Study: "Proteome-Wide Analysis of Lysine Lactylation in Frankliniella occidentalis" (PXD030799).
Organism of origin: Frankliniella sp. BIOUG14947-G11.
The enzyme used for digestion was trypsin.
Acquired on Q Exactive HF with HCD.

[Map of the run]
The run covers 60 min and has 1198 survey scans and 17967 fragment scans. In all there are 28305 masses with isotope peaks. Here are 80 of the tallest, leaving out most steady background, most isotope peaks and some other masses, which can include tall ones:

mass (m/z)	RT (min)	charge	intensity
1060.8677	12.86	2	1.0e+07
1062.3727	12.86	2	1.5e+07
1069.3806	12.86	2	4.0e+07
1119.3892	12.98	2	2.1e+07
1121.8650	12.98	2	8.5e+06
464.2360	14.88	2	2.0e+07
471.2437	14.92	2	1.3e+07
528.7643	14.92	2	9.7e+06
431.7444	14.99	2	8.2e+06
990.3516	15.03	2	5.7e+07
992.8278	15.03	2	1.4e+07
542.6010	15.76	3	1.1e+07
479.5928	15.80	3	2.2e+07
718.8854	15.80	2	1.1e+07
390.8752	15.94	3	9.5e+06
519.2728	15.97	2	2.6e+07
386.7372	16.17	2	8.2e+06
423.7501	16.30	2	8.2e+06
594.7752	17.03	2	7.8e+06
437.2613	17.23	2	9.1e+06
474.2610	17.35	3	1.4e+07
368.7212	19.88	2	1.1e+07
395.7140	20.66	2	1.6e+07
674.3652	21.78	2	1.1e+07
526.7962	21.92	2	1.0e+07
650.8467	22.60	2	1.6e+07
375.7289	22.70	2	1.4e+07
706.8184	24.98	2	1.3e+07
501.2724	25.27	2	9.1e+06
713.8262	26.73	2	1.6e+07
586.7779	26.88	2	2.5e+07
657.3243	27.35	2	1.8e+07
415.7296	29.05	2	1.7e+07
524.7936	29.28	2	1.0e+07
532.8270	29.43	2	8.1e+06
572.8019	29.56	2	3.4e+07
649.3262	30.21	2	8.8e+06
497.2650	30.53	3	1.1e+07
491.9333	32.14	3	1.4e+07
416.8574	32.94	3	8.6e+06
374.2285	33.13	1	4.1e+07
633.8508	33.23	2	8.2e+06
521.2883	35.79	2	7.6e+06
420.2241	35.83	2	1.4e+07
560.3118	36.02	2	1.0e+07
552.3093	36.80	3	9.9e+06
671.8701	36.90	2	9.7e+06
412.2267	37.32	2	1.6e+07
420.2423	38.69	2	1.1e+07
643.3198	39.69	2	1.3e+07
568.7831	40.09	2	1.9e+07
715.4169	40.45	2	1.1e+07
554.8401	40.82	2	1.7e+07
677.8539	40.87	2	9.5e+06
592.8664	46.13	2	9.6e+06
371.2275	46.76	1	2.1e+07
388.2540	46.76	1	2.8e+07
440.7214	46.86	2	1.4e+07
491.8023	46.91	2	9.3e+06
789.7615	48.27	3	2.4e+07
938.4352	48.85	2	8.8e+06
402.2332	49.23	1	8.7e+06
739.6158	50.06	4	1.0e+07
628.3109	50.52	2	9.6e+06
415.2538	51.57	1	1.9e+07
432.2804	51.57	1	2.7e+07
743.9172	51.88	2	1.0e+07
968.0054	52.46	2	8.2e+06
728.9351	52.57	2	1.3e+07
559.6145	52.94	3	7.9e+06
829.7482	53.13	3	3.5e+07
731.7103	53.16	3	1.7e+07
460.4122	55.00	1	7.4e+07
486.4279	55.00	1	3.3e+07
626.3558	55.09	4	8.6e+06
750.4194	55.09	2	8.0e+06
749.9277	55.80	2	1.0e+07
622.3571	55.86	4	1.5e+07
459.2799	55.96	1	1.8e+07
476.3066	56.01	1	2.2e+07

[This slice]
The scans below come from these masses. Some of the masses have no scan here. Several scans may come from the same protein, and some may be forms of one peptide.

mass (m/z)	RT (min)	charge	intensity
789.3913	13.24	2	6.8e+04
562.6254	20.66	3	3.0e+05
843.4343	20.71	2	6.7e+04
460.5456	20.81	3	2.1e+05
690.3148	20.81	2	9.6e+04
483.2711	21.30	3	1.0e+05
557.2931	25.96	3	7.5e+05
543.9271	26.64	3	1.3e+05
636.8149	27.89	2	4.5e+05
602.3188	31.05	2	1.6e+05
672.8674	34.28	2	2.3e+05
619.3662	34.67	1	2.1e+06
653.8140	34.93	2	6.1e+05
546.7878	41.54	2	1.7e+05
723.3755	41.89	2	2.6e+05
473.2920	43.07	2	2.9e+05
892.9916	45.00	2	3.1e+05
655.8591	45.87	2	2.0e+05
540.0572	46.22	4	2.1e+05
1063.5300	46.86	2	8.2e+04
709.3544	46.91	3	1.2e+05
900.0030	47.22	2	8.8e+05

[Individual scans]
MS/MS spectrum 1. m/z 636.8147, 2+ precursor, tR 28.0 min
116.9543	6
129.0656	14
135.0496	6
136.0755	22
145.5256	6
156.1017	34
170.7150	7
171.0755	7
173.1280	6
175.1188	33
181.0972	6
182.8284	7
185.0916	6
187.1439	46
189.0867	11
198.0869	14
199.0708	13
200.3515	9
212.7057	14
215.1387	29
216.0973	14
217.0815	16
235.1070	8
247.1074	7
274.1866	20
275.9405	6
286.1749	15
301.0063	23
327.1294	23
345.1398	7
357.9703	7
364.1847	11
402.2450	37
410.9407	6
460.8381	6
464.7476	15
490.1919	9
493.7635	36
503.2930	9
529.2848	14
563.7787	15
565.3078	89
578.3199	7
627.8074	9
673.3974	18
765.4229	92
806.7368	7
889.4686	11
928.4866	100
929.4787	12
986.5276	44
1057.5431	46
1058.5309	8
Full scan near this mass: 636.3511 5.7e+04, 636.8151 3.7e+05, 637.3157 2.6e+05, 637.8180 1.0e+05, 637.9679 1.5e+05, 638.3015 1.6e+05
Candidate: AGSEYK[Lactyl]YQVR
Reliability: 90%
Alternatives: none
Annotated peaks: 175.1188 = y1 +R, 274.1866 = y2 +V, 402.2450 = y3 +Q, 565.3078 = y4 +Y, 765.4229 = y5 +K[Lactyl], 928.4866 = y6 +Y, 464.7476 = y6 2+, 129.0656 = b2 +AG, 216.0973 = b3 +S, 345.1398 = b4 +E, 563.7787 = y8-H2O 2+, 198.0869 = b3-H2O, 327.1294 = b4-H2O, 490.1919 = b5-H2O, 627.8074 = prec-H2O 2+, 189.0867 = SE-CO internal, 199.0708 = SE-H2O internal, 217.0815 = SE internal, 364.1847 = YK[Lactyl] internal, 136.0755 = imm Y

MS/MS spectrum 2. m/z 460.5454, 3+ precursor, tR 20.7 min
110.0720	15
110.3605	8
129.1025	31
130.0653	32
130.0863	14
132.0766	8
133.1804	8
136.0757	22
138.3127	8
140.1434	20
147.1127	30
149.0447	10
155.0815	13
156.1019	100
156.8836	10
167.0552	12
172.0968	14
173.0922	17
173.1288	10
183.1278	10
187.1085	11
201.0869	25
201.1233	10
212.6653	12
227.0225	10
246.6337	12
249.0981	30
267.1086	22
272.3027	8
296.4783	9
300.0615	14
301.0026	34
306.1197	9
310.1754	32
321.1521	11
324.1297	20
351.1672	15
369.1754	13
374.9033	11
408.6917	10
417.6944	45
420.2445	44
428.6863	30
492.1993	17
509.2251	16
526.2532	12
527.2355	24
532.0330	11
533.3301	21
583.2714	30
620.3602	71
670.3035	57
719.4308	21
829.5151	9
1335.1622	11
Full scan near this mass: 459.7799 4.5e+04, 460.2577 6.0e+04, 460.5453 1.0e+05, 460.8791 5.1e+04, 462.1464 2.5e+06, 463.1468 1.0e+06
Candidate: EHGWK[Lactyl]SGSEYK
Reliability: 90%
Alternatives: none
Annotated peaks: 147.1127 = y1 +K, 310.1754 = y2 +Y, 526.2532 = y4 +SE, 583.2714 = y5 +G, 670.3035 = y6 +S, 267.1086 = b2 +EH, 324.1297 = b3 +G, 129.1025 = y1-H2O, 130.0863 = y1-NH3, 509.2251 = y4-NH3, 249.0981 = b2-H2O, 306.1197 = b3-H2O, 492.1993 = b4-H2O, 110.0720 = imm H, 136.0757 = imm Y

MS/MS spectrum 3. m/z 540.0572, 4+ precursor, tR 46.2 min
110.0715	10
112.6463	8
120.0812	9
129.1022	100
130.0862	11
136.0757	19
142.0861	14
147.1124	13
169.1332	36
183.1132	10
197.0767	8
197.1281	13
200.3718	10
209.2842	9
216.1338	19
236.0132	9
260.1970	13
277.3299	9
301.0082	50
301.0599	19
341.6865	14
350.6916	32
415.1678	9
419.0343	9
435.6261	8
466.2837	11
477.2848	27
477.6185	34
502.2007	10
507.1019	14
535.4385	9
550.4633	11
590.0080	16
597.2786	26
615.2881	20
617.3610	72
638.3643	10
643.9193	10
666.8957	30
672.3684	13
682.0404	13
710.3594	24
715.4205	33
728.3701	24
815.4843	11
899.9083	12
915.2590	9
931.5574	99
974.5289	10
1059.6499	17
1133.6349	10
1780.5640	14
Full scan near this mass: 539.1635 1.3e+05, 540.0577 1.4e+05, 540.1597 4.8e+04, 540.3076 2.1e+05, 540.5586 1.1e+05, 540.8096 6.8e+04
Candidate: LNYHSLPVSSKPFQIK[Carboxymethyl]LK
Reliability: 70%
Alternatives: something unlisted (confidence 30%)
Annotated peaks: 147.1124 = y1 +K, 260.1970 = y2 +L, 931.5574 = y7, 466.2837 = y7 2+, 1059.6499 = y8 +K, 617.3610 = y10 2+ +SS, 666.8957 = y11 2+ +V, 715.4205 = y12 2+ +P, 477.2848 = y12 3+, 815.4843 = y14 2+ +SL, 682.0404 = y17 3+ +NYH, 615.2881 = b5, 728.3701 = b6 +L, 129.1022 = y1-H2O, 130.0862 = y1-NH3, 597.2786 = b5-H2O, 710.3594 = b6-H2O, 169.1332 = PV-CO internal, 197.1281 = PV internal, 216.1338 = SK internal, 415.1678 = NYH internal, 502.2007 = NYHS internal, 672.3684 = PFQIK[Carboxymethyl] internal, 110.0715 = imm H, 120.0812 = imm F, 136.0757 = imm Y, 477.6185 = y12 3+ M+1

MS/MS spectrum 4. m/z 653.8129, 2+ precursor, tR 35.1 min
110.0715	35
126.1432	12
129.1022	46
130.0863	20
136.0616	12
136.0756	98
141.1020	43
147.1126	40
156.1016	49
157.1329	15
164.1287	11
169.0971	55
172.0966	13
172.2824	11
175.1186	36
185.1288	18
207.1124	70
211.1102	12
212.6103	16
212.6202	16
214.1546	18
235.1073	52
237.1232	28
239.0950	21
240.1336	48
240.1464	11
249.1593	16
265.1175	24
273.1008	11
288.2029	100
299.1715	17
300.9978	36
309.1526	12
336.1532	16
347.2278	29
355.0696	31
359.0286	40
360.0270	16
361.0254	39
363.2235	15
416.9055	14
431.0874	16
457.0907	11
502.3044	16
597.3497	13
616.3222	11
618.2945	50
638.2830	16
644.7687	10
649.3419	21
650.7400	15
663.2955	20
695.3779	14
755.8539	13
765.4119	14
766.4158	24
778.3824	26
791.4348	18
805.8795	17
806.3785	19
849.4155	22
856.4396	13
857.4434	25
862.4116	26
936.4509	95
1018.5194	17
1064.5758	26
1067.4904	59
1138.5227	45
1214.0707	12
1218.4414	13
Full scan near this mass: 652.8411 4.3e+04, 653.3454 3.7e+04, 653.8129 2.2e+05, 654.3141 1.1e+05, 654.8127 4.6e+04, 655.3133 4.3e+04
Candidate: APAMSAEFNNVR
Reliability: 99%
Alternatives: none
Annotated peaks: 175.1186 = y1 +R, 649.3419 = y5, 778.3824 = y6 +E, 849.4155 = y7 +A, 936.4509 = y8 +S, 1067.4904 = y9 +M, 1138.5227 = y10 +A, 618.2945 = y11 2+ +P, 169.0971 = b2 +AP, 240.1336 = b3 +A, 141.1020 = a2

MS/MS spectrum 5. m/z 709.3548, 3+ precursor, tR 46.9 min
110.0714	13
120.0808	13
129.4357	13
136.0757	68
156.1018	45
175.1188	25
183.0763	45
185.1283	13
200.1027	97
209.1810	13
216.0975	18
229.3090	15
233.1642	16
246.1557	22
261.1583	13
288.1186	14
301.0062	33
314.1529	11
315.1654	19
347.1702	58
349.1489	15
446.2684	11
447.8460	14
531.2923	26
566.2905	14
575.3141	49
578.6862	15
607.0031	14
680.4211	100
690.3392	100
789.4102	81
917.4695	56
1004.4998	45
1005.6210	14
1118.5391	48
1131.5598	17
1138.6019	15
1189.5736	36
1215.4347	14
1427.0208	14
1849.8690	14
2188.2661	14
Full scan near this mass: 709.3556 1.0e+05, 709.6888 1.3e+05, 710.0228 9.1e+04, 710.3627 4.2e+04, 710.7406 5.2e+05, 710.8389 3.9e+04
Candidate: AQFIATAAYANSQVDEK[Lactyl]AR
Reliability: 90%
Alternatives: none
Annotated peaks: 175.1188 = y1 +R, 246.1557 = y2 +A, 446.2684 = y3 +K[Lactyl], 575.3141 = y4 +E, 690.3392 = y5 +D, 789.4102 = y6 +V, 917.4695 = y7 +Q, 1004.4998 = y8 +S, 1118.5391 = y9 +N, 1189.5736 = y10 +A, 200.1027 = b2 +AQ, 347.1702 = b3 +F, 531.2923 = b5 +IA, 183.0763 = b2-NH3, 185.1283 = IA internal, 216.0975 = SQ internal, 233.1642 = FI-CO internal, 261.1583 = FI internal, 315.1654 = SQV internal, 349.1489 = YAN internal, 120.0808 = imm F, 136.0757 = imm Y

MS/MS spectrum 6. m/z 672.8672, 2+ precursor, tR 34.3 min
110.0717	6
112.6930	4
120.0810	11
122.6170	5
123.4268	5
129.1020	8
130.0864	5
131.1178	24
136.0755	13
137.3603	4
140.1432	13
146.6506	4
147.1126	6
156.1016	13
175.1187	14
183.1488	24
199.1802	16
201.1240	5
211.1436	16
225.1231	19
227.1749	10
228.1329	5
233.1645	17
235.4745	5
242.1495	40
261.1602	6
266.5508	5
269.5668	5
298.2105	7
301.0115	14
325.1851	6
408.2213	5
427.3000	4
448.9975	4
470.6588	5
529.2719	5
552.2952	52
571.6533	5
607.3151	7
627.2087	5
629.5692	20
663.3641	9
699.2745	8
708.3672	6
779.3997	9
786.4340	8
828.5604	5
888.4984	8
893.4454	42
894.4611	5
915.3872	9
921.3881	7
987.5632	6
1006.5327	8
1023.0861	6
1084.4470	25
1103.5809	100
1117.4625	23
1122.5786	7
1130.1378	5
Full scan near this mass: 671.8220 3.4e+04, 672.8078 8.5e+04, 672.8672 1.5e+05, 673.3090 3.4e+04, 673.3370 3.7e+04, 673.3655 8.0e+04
Candidate: LQPINANK[Carboxymethyl]NFK
Reliability: 75%
Alternatives: something unlisted (confidence 25%)
Annotated peaks: 147.1126 = y1 +K, 408.2213 = y3 +NF, 708.3672 = y5 +NK[Carboxymethyl], 779.3997 = y6 +A, 893.4454 = y7 +N, 1006.5327 = y8 +I, 1103.5809 = y9 +P, 552.2952 = y9 2+, 242.1495 = b2 +LQ, 129.1020 = y1-H2O, 130.0864 = y1-NH3, 225.1231 = b2-NH3, 183.1488 = PI-CO internal, 211.1436 = PI internal, 228.1329 = IN internal, 325.1851 = PIN internal, 120.0810 = imm F

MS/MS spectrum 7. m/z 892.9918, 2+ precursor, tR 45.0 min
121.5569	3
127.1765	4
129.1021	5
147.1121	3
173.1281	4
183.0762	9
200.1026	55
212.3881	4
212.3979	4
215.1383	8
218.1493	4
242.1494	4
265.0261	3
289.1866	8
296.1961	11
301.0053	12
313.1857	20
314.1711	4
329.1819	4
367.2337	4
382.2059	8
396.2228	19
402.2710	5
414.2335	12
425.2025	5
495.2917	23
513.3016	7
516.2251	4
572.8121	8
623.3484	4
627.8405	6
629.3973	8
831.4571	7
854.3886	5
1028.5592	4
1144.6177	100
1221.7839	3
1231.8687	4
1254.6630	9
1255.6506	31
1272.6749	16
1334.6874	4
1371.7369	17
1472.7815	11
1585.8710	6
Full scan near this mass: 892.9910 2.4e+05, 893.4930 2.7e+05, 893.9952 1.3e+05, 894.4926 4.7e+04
Candidate: AQLTVQPK[Carboxymethyl]SDNLLTAK
Reliability: 35%
Alternatives: something unlisted (confidence 65%)
Annotated peaks: 147.1121 = y1 +K, 218.1493 = y2 +A, 1144.6177 = y10, 572.8121 = y10 2+, 1272.6749 = y11 +Q, 1371.7369 = y12 +V, 1472.7815 = y13 +T, 1585.8710 = y14 +L, 200.1026 = b2 +AQ, 313.1857 = b3 +L, 414.2335 = b4 +T, 513.3016 = b5 +V, 129.1021 = y1-H2O, 1254.6630 = y11-H2O, 1255.6506 = y11-NH3, 627.8405 = y11-H2O 2+, 183.0762 = b2-NH3, 396.2228 = b4-H2O, 495.2917 = b5-H2O, 623.3484 = b6-H2O, 215.1383 = LT internal, 242.1494 = QL internal, 329.1819 = TVQ internal

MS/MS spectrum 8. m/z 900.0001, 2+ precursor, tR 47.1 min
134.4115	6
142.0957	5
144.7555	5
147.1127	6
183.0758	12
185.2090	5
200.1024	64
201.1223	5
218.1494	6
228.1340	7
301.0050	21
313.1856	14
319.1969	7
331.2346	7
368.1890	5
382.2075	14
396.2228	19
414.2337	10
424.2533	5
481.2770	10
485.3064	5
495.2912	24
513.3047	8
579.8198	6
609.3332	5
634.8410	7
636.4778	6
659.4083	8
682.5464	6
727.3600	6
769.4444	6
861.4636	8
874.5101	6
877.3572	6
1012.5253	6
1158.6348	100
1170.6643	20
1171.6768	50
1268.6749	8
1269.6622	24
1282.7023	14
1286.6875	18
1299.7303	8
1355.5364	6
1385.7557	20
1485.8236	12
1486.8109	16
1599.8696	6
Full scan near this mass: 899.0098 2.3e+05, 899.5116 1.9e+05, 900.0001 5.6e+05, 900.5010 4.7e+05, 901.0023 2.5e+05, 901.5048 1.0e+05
Candidate: AQLTVQPK[Lactyl]SDNLLTAK
Reliability: 90%
Alternatives: none
Annotated peaks: 147.1127 = y1 +K, 218.1494 = y2 +A, 319.1969 = y3 +T, 659.4083 = y6 +NLL, 861.4636 = y8 +SD, 1158.6348 = y10 +PK[Lactyl], 579.8198 = y10 2+, 1286.6875 = y11 +Q, 1385.7557 = y12 +V, 1486.8109 = y13 +T, 200.1024 = b2 +AQ, 313.1856 = b3 +L, 414.2337 = b4 +T, 513.3047 = b5 +V, 201.1223 = y2-NH3, 1268.6749 = y11-H2O, 1269.6622 = y11-NH3, 634.8410 = y11-H2O 2+, 183.0758 = b2-NH3, 396.2228 = b4-H2O, 495.2912 = b5-H2O, 485.3064 = a5, 228.1340 = VQ internal, 727.3600 = PK[Lactyl]SDNL internal

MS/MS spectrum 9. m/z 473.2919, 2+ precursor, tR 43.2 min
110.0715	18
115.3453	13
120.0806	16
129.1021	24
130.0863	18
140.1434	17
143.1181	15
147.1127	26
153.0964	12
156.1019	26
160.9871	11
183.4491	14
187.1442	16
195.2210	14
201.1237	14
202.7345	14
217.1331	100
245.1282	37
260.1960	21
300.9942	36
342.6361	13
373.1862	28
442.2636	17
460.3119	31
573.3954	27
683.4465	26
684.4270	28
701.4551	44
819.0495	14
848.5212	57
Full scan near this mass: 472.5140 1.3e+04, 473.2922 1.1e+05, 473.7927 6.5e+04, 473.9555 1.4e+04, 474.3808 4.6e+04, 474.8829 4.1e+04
Candidate: PFQIK[Lactyl]LK
Reliability: 90%
Alternatives: none
Annotated peaks: 147.1127 = y1 +K, 260.1960 = y2 +L, 460.3119 = y3 +K[Lactyl], 573.3954 = y4 +I, 701.4551 = y5 +Q, 848.5212 = y6 +F, 245.1282 = b2 +PF, 373.1862 = b3 +Q, 129.1021 = y1-H2O, 130.0863 = y1-NH3, 684.4270 = y5-NH3, 217.1331 = a2, 442.2636 = QIK[Lactyl] internal, 120.0806 = imm F

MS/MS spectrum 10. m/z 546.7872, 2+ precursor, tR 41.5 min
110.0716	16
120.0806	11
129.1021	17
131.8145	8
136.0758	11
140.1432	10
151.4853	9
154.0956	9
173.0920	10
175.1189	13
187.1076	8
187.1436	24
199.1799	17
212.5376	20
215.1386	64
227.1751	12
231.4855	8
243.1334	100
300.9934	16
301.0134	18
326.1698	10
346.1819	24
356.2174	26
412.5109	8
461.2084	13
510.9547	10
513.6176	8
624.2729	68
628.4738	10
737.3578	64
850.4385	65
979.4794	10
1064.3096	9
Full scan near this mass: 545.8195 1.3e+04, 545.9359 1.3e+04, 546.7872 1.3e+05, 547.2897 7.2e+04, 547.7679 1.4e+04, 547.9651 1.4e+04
Candidate: IEILYDGNR
Reliability: 50%
Alternatives: LEILYDGNR (confidence 50%)
The I/L forms fit the peaks equally well.
Annotated peaks for the leading candidate: 175.1189 = y1 +R, 346.1819 = y3 +GN, 461.2084 = y4 +D, 624.2729 = y5 +Y, 737.3578 = y6 +L, 850.4385 = y7 +I, 979.4794 = y8 +E, 243.1334 = b2 +IE, 356.2174 = b3 +I, 215.1386 = a2, 199.1799 = IL-CO internal, 227.1751 = IL internal, 136.0758 = imm Y

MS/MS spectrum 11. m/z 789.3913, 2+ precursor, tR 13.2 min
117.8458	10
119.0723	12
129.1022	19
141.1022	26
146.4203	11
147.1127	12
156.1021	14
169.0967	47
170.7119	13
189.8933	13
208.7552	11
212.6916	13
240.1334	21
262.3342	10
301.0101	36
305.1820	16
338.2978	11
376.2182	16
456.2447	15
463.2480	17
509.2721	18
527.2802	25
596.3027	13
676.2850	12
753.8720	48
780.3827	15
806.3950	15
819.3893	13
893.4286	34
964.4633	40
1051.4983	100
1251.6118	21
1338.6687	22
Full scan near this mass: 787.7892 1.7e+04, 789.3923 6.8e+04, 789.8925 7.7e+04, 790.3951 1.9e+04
Candidate: APASK[Lactyl]SASQSQSASAK
Reliability: 90%
Alternatives: none
Annotated peaks: 147.1127 = y1 +K, 305.1820 = y3 +SA, 376.2182 = y4 +A, 463.2480 = y5 +S, 806.3950 = y8 +QSQ, 893.4286 = y9 +S, 964.4633 = y10 +A, 1051.4983 = y11 +S, 1251.6118 = y12 +K[Lactyl], 753.8720 = y15 2+ +PAS, 169.0967 = b2 +AP, 240.1334 = b3 +A, 527.2802 = b5 +SK[Lactyl], 129.1022 = y1-H2O, 509.2721 = b5-H2O, 596.3027 = b6-H2O, 141.1022 = a2, 780.3827 = prec-H2O 2+, 456.2447 = PASK[Lactyl] internal

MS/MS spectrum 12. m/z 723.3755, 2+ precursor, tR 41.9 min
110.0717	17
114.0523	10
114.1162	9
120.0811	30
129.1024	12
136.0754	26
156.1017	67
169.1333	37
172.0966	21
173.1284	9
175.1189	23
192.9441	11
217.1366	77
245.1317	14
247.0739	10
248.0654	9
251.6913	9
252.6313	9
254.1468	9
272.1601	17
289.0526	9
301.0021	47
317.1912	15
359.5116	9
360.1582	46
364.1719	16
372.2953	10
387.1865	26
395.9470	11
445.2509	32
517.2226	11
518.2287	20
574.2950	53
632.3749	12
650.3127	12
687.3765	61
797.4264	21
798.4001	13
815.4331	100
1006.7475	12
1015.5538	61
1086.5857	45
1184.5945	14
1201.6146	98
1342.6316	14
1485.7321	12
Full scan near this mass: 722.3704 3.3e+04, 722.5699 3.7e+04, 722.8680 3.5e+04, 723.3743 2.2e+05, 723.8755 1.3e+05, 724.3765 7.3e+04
Candidate: IMDAK[Lactyl]QIEQAAR
Reliability: 90%
Alternatives: none
Annotated peaks: 175.1189 = y1 +R, 317.1912 = y3 +AA, 445.2509 = y4 +Q, 574.2950 = y5 +E, 687.3765 = y6 +I, 815.4331 = y7 +Q, 1015.5538 = y8 +K[Lactyl], 1086.5857 = y9 +A, 1201.6146 = y10 +D, 245.1317 = b2 +IM, 360.1582 = b3 +D, 797.4264 = y7-H2O, 798.4001 = y7-NH3, 1184.5945 = y10-NH3, 217.1366 = a2, 247.0739 = MD internal, 272.1601 = AK[Lactyl] internal, 387.1865 = DAK[Lactyl] internal, 518.2287 = MDAK[Lactyl] internal

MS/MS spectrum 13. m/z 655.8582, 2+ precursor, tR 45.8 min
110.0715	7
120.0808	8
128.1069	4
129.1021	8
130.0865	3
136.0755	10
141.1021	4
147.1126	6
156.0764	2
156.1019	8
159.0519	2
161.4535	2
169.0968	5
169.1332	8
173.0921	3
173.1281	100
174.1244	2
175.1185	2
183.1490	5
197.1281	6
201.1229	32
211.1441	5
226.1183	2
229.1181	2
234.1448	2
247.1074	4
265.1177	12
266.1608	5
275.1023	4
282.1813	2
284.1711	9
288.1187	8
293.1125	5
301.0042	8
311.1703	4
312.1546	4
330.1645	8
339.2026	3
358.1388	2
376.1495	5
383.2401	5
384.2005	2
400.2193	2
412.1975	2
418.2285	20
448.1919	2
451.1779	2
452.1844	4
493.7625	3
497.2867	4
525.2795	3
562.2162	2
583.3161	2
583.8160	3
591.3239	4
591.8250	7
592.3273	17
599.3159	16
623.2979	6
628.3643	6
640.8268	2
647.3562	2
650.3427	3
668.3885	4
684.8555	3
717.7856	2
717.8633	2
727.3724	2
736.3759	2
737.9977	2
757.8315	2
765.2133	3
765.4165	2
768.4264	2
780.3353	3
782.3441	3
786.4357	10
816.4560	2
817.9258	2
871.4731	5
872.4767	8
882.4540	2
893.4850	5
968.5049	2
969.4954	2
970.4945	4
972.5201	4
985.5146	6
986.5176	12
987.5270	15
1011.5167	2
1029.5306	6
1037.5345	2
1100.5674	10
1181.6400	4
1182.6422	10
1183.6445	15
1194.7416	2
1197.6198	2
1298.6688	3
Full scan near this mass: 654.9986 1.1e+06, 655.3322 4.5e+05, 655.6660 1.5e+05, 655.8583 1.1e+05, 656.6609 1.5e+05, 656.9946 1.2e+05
Candidate: LPAGWGTPIPSSK
Reliability: 99%
Alternatives: none
Annotated peaks: 147.1126 = y1 +K, 234.1448 = y2 +S, 418.2285 = y4 +PS, 628.3643 = y6 +PI, 786.4357 = y8 +GT, 972.5201 = y9 +W, 1029.5306 = y10 +G, 1100.5674 = y11 +A, 1197.6198 = y12 +P, 599.3159 = y12 2+, 211.1441 = b2 +LP, 282.1813 = b3 +A, 339.2026 = b4 +G, 525.2795 = b5 +W, 893.4850 = b9, 129.1021 = y1-H2O, 130.0865 = y1-NH3, 400.2193 = y4-H2O, 768.4264 = y8-H2O, 1011.5167 = y10-H2O, 183.1490 = a2, 497.2867 = a5

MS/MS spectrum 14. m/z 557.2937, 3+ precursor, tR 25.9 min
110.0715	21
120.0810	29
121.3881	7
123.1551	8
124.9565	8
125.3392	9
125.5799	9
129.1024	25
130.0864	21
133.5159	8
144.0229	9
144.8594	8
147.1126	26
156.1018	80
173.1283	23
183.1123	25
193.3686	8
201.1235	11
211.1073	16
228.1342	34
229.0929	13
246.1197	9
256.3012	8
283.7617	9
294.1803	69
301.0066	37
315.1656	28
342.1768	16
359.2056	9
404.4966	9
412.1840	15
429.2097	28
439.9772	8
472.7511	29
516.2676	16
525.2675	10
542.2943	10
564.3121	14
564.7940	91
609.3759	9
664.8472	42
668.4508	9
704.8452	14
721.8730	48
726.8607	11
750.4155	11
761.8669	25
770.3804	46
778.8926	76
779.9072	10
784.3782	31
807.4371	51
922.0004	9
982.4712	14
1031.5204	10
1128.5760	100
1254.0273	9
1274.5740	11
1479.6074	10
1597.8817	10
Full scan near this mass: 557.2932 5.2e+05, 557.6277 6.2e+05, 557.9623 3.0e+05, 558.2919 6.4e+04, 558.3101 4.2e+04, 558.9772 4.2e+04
Candidate: INNK[Lactyl]PSHGSVNGVFK
Reliability: 90%
Alternatives: none
Annotated peaks: 147.1126 = y1 +K, 294.1803 = y2 +F, 564.3121 = y5 +NGV, 750.4155 = y7 +SV, 807.4371 = y8 +G, 472.7511 = y9 2+ +H, 1031.5204 = y10 +S, 516.2676 = y10 2+, 1128.5760 = y11 +P, 564.7940 = y11 2+, 664.8472 = y12 2+ +K[Lactyl], 721.8730 = y13 2+ +N, 778.8926 = y14 2+ +N, 228.1342 = b2 +IN, 342.1768 = b3 +N, 542.2943 = b4 +K[Lactyl], 129.1024 = y1-H2O, 130.0864 = y1-NH3, 770.3804 = y14-NH3 2+, 211.1073 = b2-NH3, 525.2675 = b4-NH3, 229.0929 = NN internal, 315.1656 = NK[Lactyl] internal, 429.2097 = NNK[Lactyl] internal, 110.0715 = imm H, 120.0810 = imm F

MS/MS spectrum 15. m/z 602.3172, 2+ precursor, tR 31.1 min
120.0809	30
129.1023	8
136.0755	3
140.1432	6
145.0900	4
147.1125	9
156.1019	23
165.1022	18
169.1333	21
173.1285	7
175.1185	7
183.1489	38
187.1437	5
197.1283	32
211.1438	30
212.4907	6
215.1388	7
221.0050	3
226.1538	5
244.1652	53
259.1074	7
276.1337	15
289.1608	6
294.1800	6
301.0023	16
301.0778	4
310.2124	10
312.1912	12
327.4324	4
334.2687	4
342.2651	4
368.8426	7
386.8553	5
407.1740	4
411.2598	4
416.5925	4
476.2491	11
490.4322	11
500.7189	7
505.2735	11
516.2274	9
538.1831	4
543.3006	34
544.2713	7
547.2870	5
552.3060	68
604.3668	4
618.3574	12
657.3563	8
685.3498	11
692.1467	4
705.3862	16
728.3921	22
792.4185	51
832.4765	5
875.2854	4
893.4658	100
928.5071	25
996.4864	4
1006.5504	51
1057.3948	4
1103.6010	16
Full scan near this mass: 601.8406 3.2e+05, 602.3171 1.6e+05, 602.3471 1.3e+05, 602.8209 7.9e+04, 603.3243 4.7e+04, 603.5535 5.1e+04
Candidate: FQK[Lactyl]ALNADPK
Reliability: 90%
Alternatives: none
Annotated peaks: 147.1125 = y1 +K, 244.1652 = y2 +P, 544.2713 = y5 +NAD, 657.3563 = y6 +L, 728.3921 = y7 +A, 928.5071 = y8 +K[Lactyl], 276.1337 = b2 +FQ, 476.2491 = b3 +K[Lactyl], 547.2870 = b4 +A, 129.1023 = y1-H2O, 226.1538 = y2-H2O, 259.1074 = b2-NH3, 120.0809 = imm F

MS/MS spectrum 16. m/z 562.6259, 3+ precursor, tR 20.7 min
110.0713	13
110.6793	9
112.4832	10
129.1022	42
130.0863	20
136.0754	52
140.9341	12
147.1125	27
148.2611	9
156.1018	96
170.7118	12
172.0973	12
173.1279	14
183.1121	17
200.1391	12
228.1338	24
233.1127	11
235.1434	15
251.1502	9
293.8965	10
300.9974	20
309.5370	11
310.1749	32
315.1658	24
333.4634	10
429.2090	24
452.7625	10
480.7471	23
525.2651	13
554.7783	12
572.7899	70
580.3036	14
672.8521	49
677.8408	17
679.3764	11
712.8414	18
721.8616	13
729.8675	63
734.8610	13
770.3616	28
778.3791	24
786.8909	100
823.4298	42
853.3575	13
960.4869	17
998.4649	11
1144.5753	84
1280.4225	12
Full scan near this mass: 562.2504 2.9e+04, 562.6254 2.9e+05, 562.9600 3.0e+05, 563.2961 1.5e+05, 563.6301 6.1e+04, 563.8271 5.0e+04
Candidate: INNK[Lactyl]PSHGSVNGVYK
Reliability: 90%
Alternatives: none
Annotated peaks: 147.1125 = y1 +K, 310.1749 = y2 +Y, 580.3036 = y5 +NGV, 679.3764 = y6 +V, 823.4298 = y8 +GS, 960.4869 = y9 +H, 480.7471 = y9 2+, 1144.5753 = y11 +PS, 572.7899 = y11 2+, 672.8521 = y12 2+ +K[Lactyl], 729.8675 = y13 2+ +N, 786.8909 = y14 2+ +N, 228.1338 = b2 +IN, 129.1022 = y1-H2O, 130.0863 = y1-NH3, 778.3791 = y14-NH3 2+, 525.2651 = b4-NH3, 200.1391 = a2, 315.1658 = NK[Lactyl] internal, 429.2090 = NNK[Lactyl] internal, 110.0713 = imm H, 136.0754 = imm Y

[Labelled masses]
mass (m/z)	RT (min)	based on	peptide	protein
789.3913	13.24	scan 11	APASK[Lactyl]SASQSQSASAK	a variant or close relative of Vitellogenin-1 (A0A6J1RUH2)
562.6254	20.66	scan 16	INNK[Lactyl]PSHGSVNGVYK	a variant or close relative of Vitellogenin-1 (A0A6J1RUH2)
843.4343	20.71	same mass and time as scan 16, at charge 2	INNK[Lactyl]PSHGSVNGVYK	a variant or close relative of Vitellogenin-1 (A0A6J1RUH2)
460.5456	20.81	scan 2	EHGWK[Lactyl]SGSEYK	a variant or close relative of Vitellogenin-1 (A0A6J1RUH2)
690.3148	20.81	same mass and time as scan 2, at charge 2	EHGWK[Lactyl]SGSEYK	a variant or close relative of Vitellogenin-1 (A0A6J1RUH2)
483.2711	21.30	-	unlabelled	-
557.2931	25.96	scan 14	INNK[Lactyl]PSHGSVNGVFK	a variant or close relative of Vitellogenin-1 (A0A6J1RUH2)
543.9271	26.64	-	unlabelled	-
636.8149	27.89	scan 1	AGSEYK[Lactyl]YQVR	a variant or close relative of Vitellogenin-1 (A0A6J1RUH2)
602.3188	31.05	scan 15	FQK[Lactyl]ALNADPK	a variant or close relative of Vitellogenin-1 (A0A6J1RUH2)
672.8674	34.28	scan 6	LQPINANK[Carboxymethyl]NFK (uncertain)	a variant or close relative of Vitellogenin-1 (A0A6J1RUH2), if the peptide is right
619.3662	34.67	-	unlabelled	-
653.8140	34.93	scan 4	APAMSAEFNNVR	a variant or close relative of Vitellogenin-1 (A0A6J1RUH2)
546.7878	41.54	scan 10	IEILYDGNR (I or L uncertain)	a variant or close relative of Vitellogenin-1 (A0A6J1RUH2)
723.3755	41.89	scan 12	IMDAK[Lactyl]QIEQAAR	a variant or close relative of Vitellogenin-1 (A0A6J1RUH2)
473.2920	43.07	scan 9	PFQIK[Lactyl]LK	a variant or close relative of Vitellogenin-1 (A0A6J1RUH2)
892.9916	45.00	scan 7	AQLTVQPK[Carboxymethyl]SDNLLTAK (only a guess)	a variant or close relative of Vitellogenin-1 (A0A6J1RUH2), if the peptide is right
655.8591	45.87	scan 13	LPAGWGTPIPSSK	a variant or close relative of Vitellogenin-1 (A0A6J1RUH2)
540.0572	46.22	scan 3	LNYHSLPVSSKPFQIK[Carboxymethyl]LK (uncertain)	a variant or close relative of Vitellogenin-1 (A0A6J1RUH2), if the peptide is right
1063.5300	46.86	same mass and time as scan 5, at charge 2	AQFIATAAYANSQVDEK[Lactyl]AR	a variant or close relative of Vitellogenin-1 (A0A6J1RUH2)
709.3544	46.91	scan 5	AQFIATAAYANSQVDEK[Lactyl]AR	a variant or close relative of Vitellogenin-1 (A0A6J1RUH2)
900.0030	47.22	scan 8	AQLTVQPK[Lactyl]SDNLLTAK	a variant or close relative of Vitellogenin-1 (A0A6J1RUH2)

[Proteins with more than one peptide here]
- Scans 1, 2, 4, 5, 8, 9, 10, 11, 12, 13, 14, 15 and 16: 13 peptides of Vitellogenin-1 (LOC113202497, A0A6J1RUH2, Frankliniella occidentalis) or of its close relatives. Scans 3, 6 and 7 may belong here too.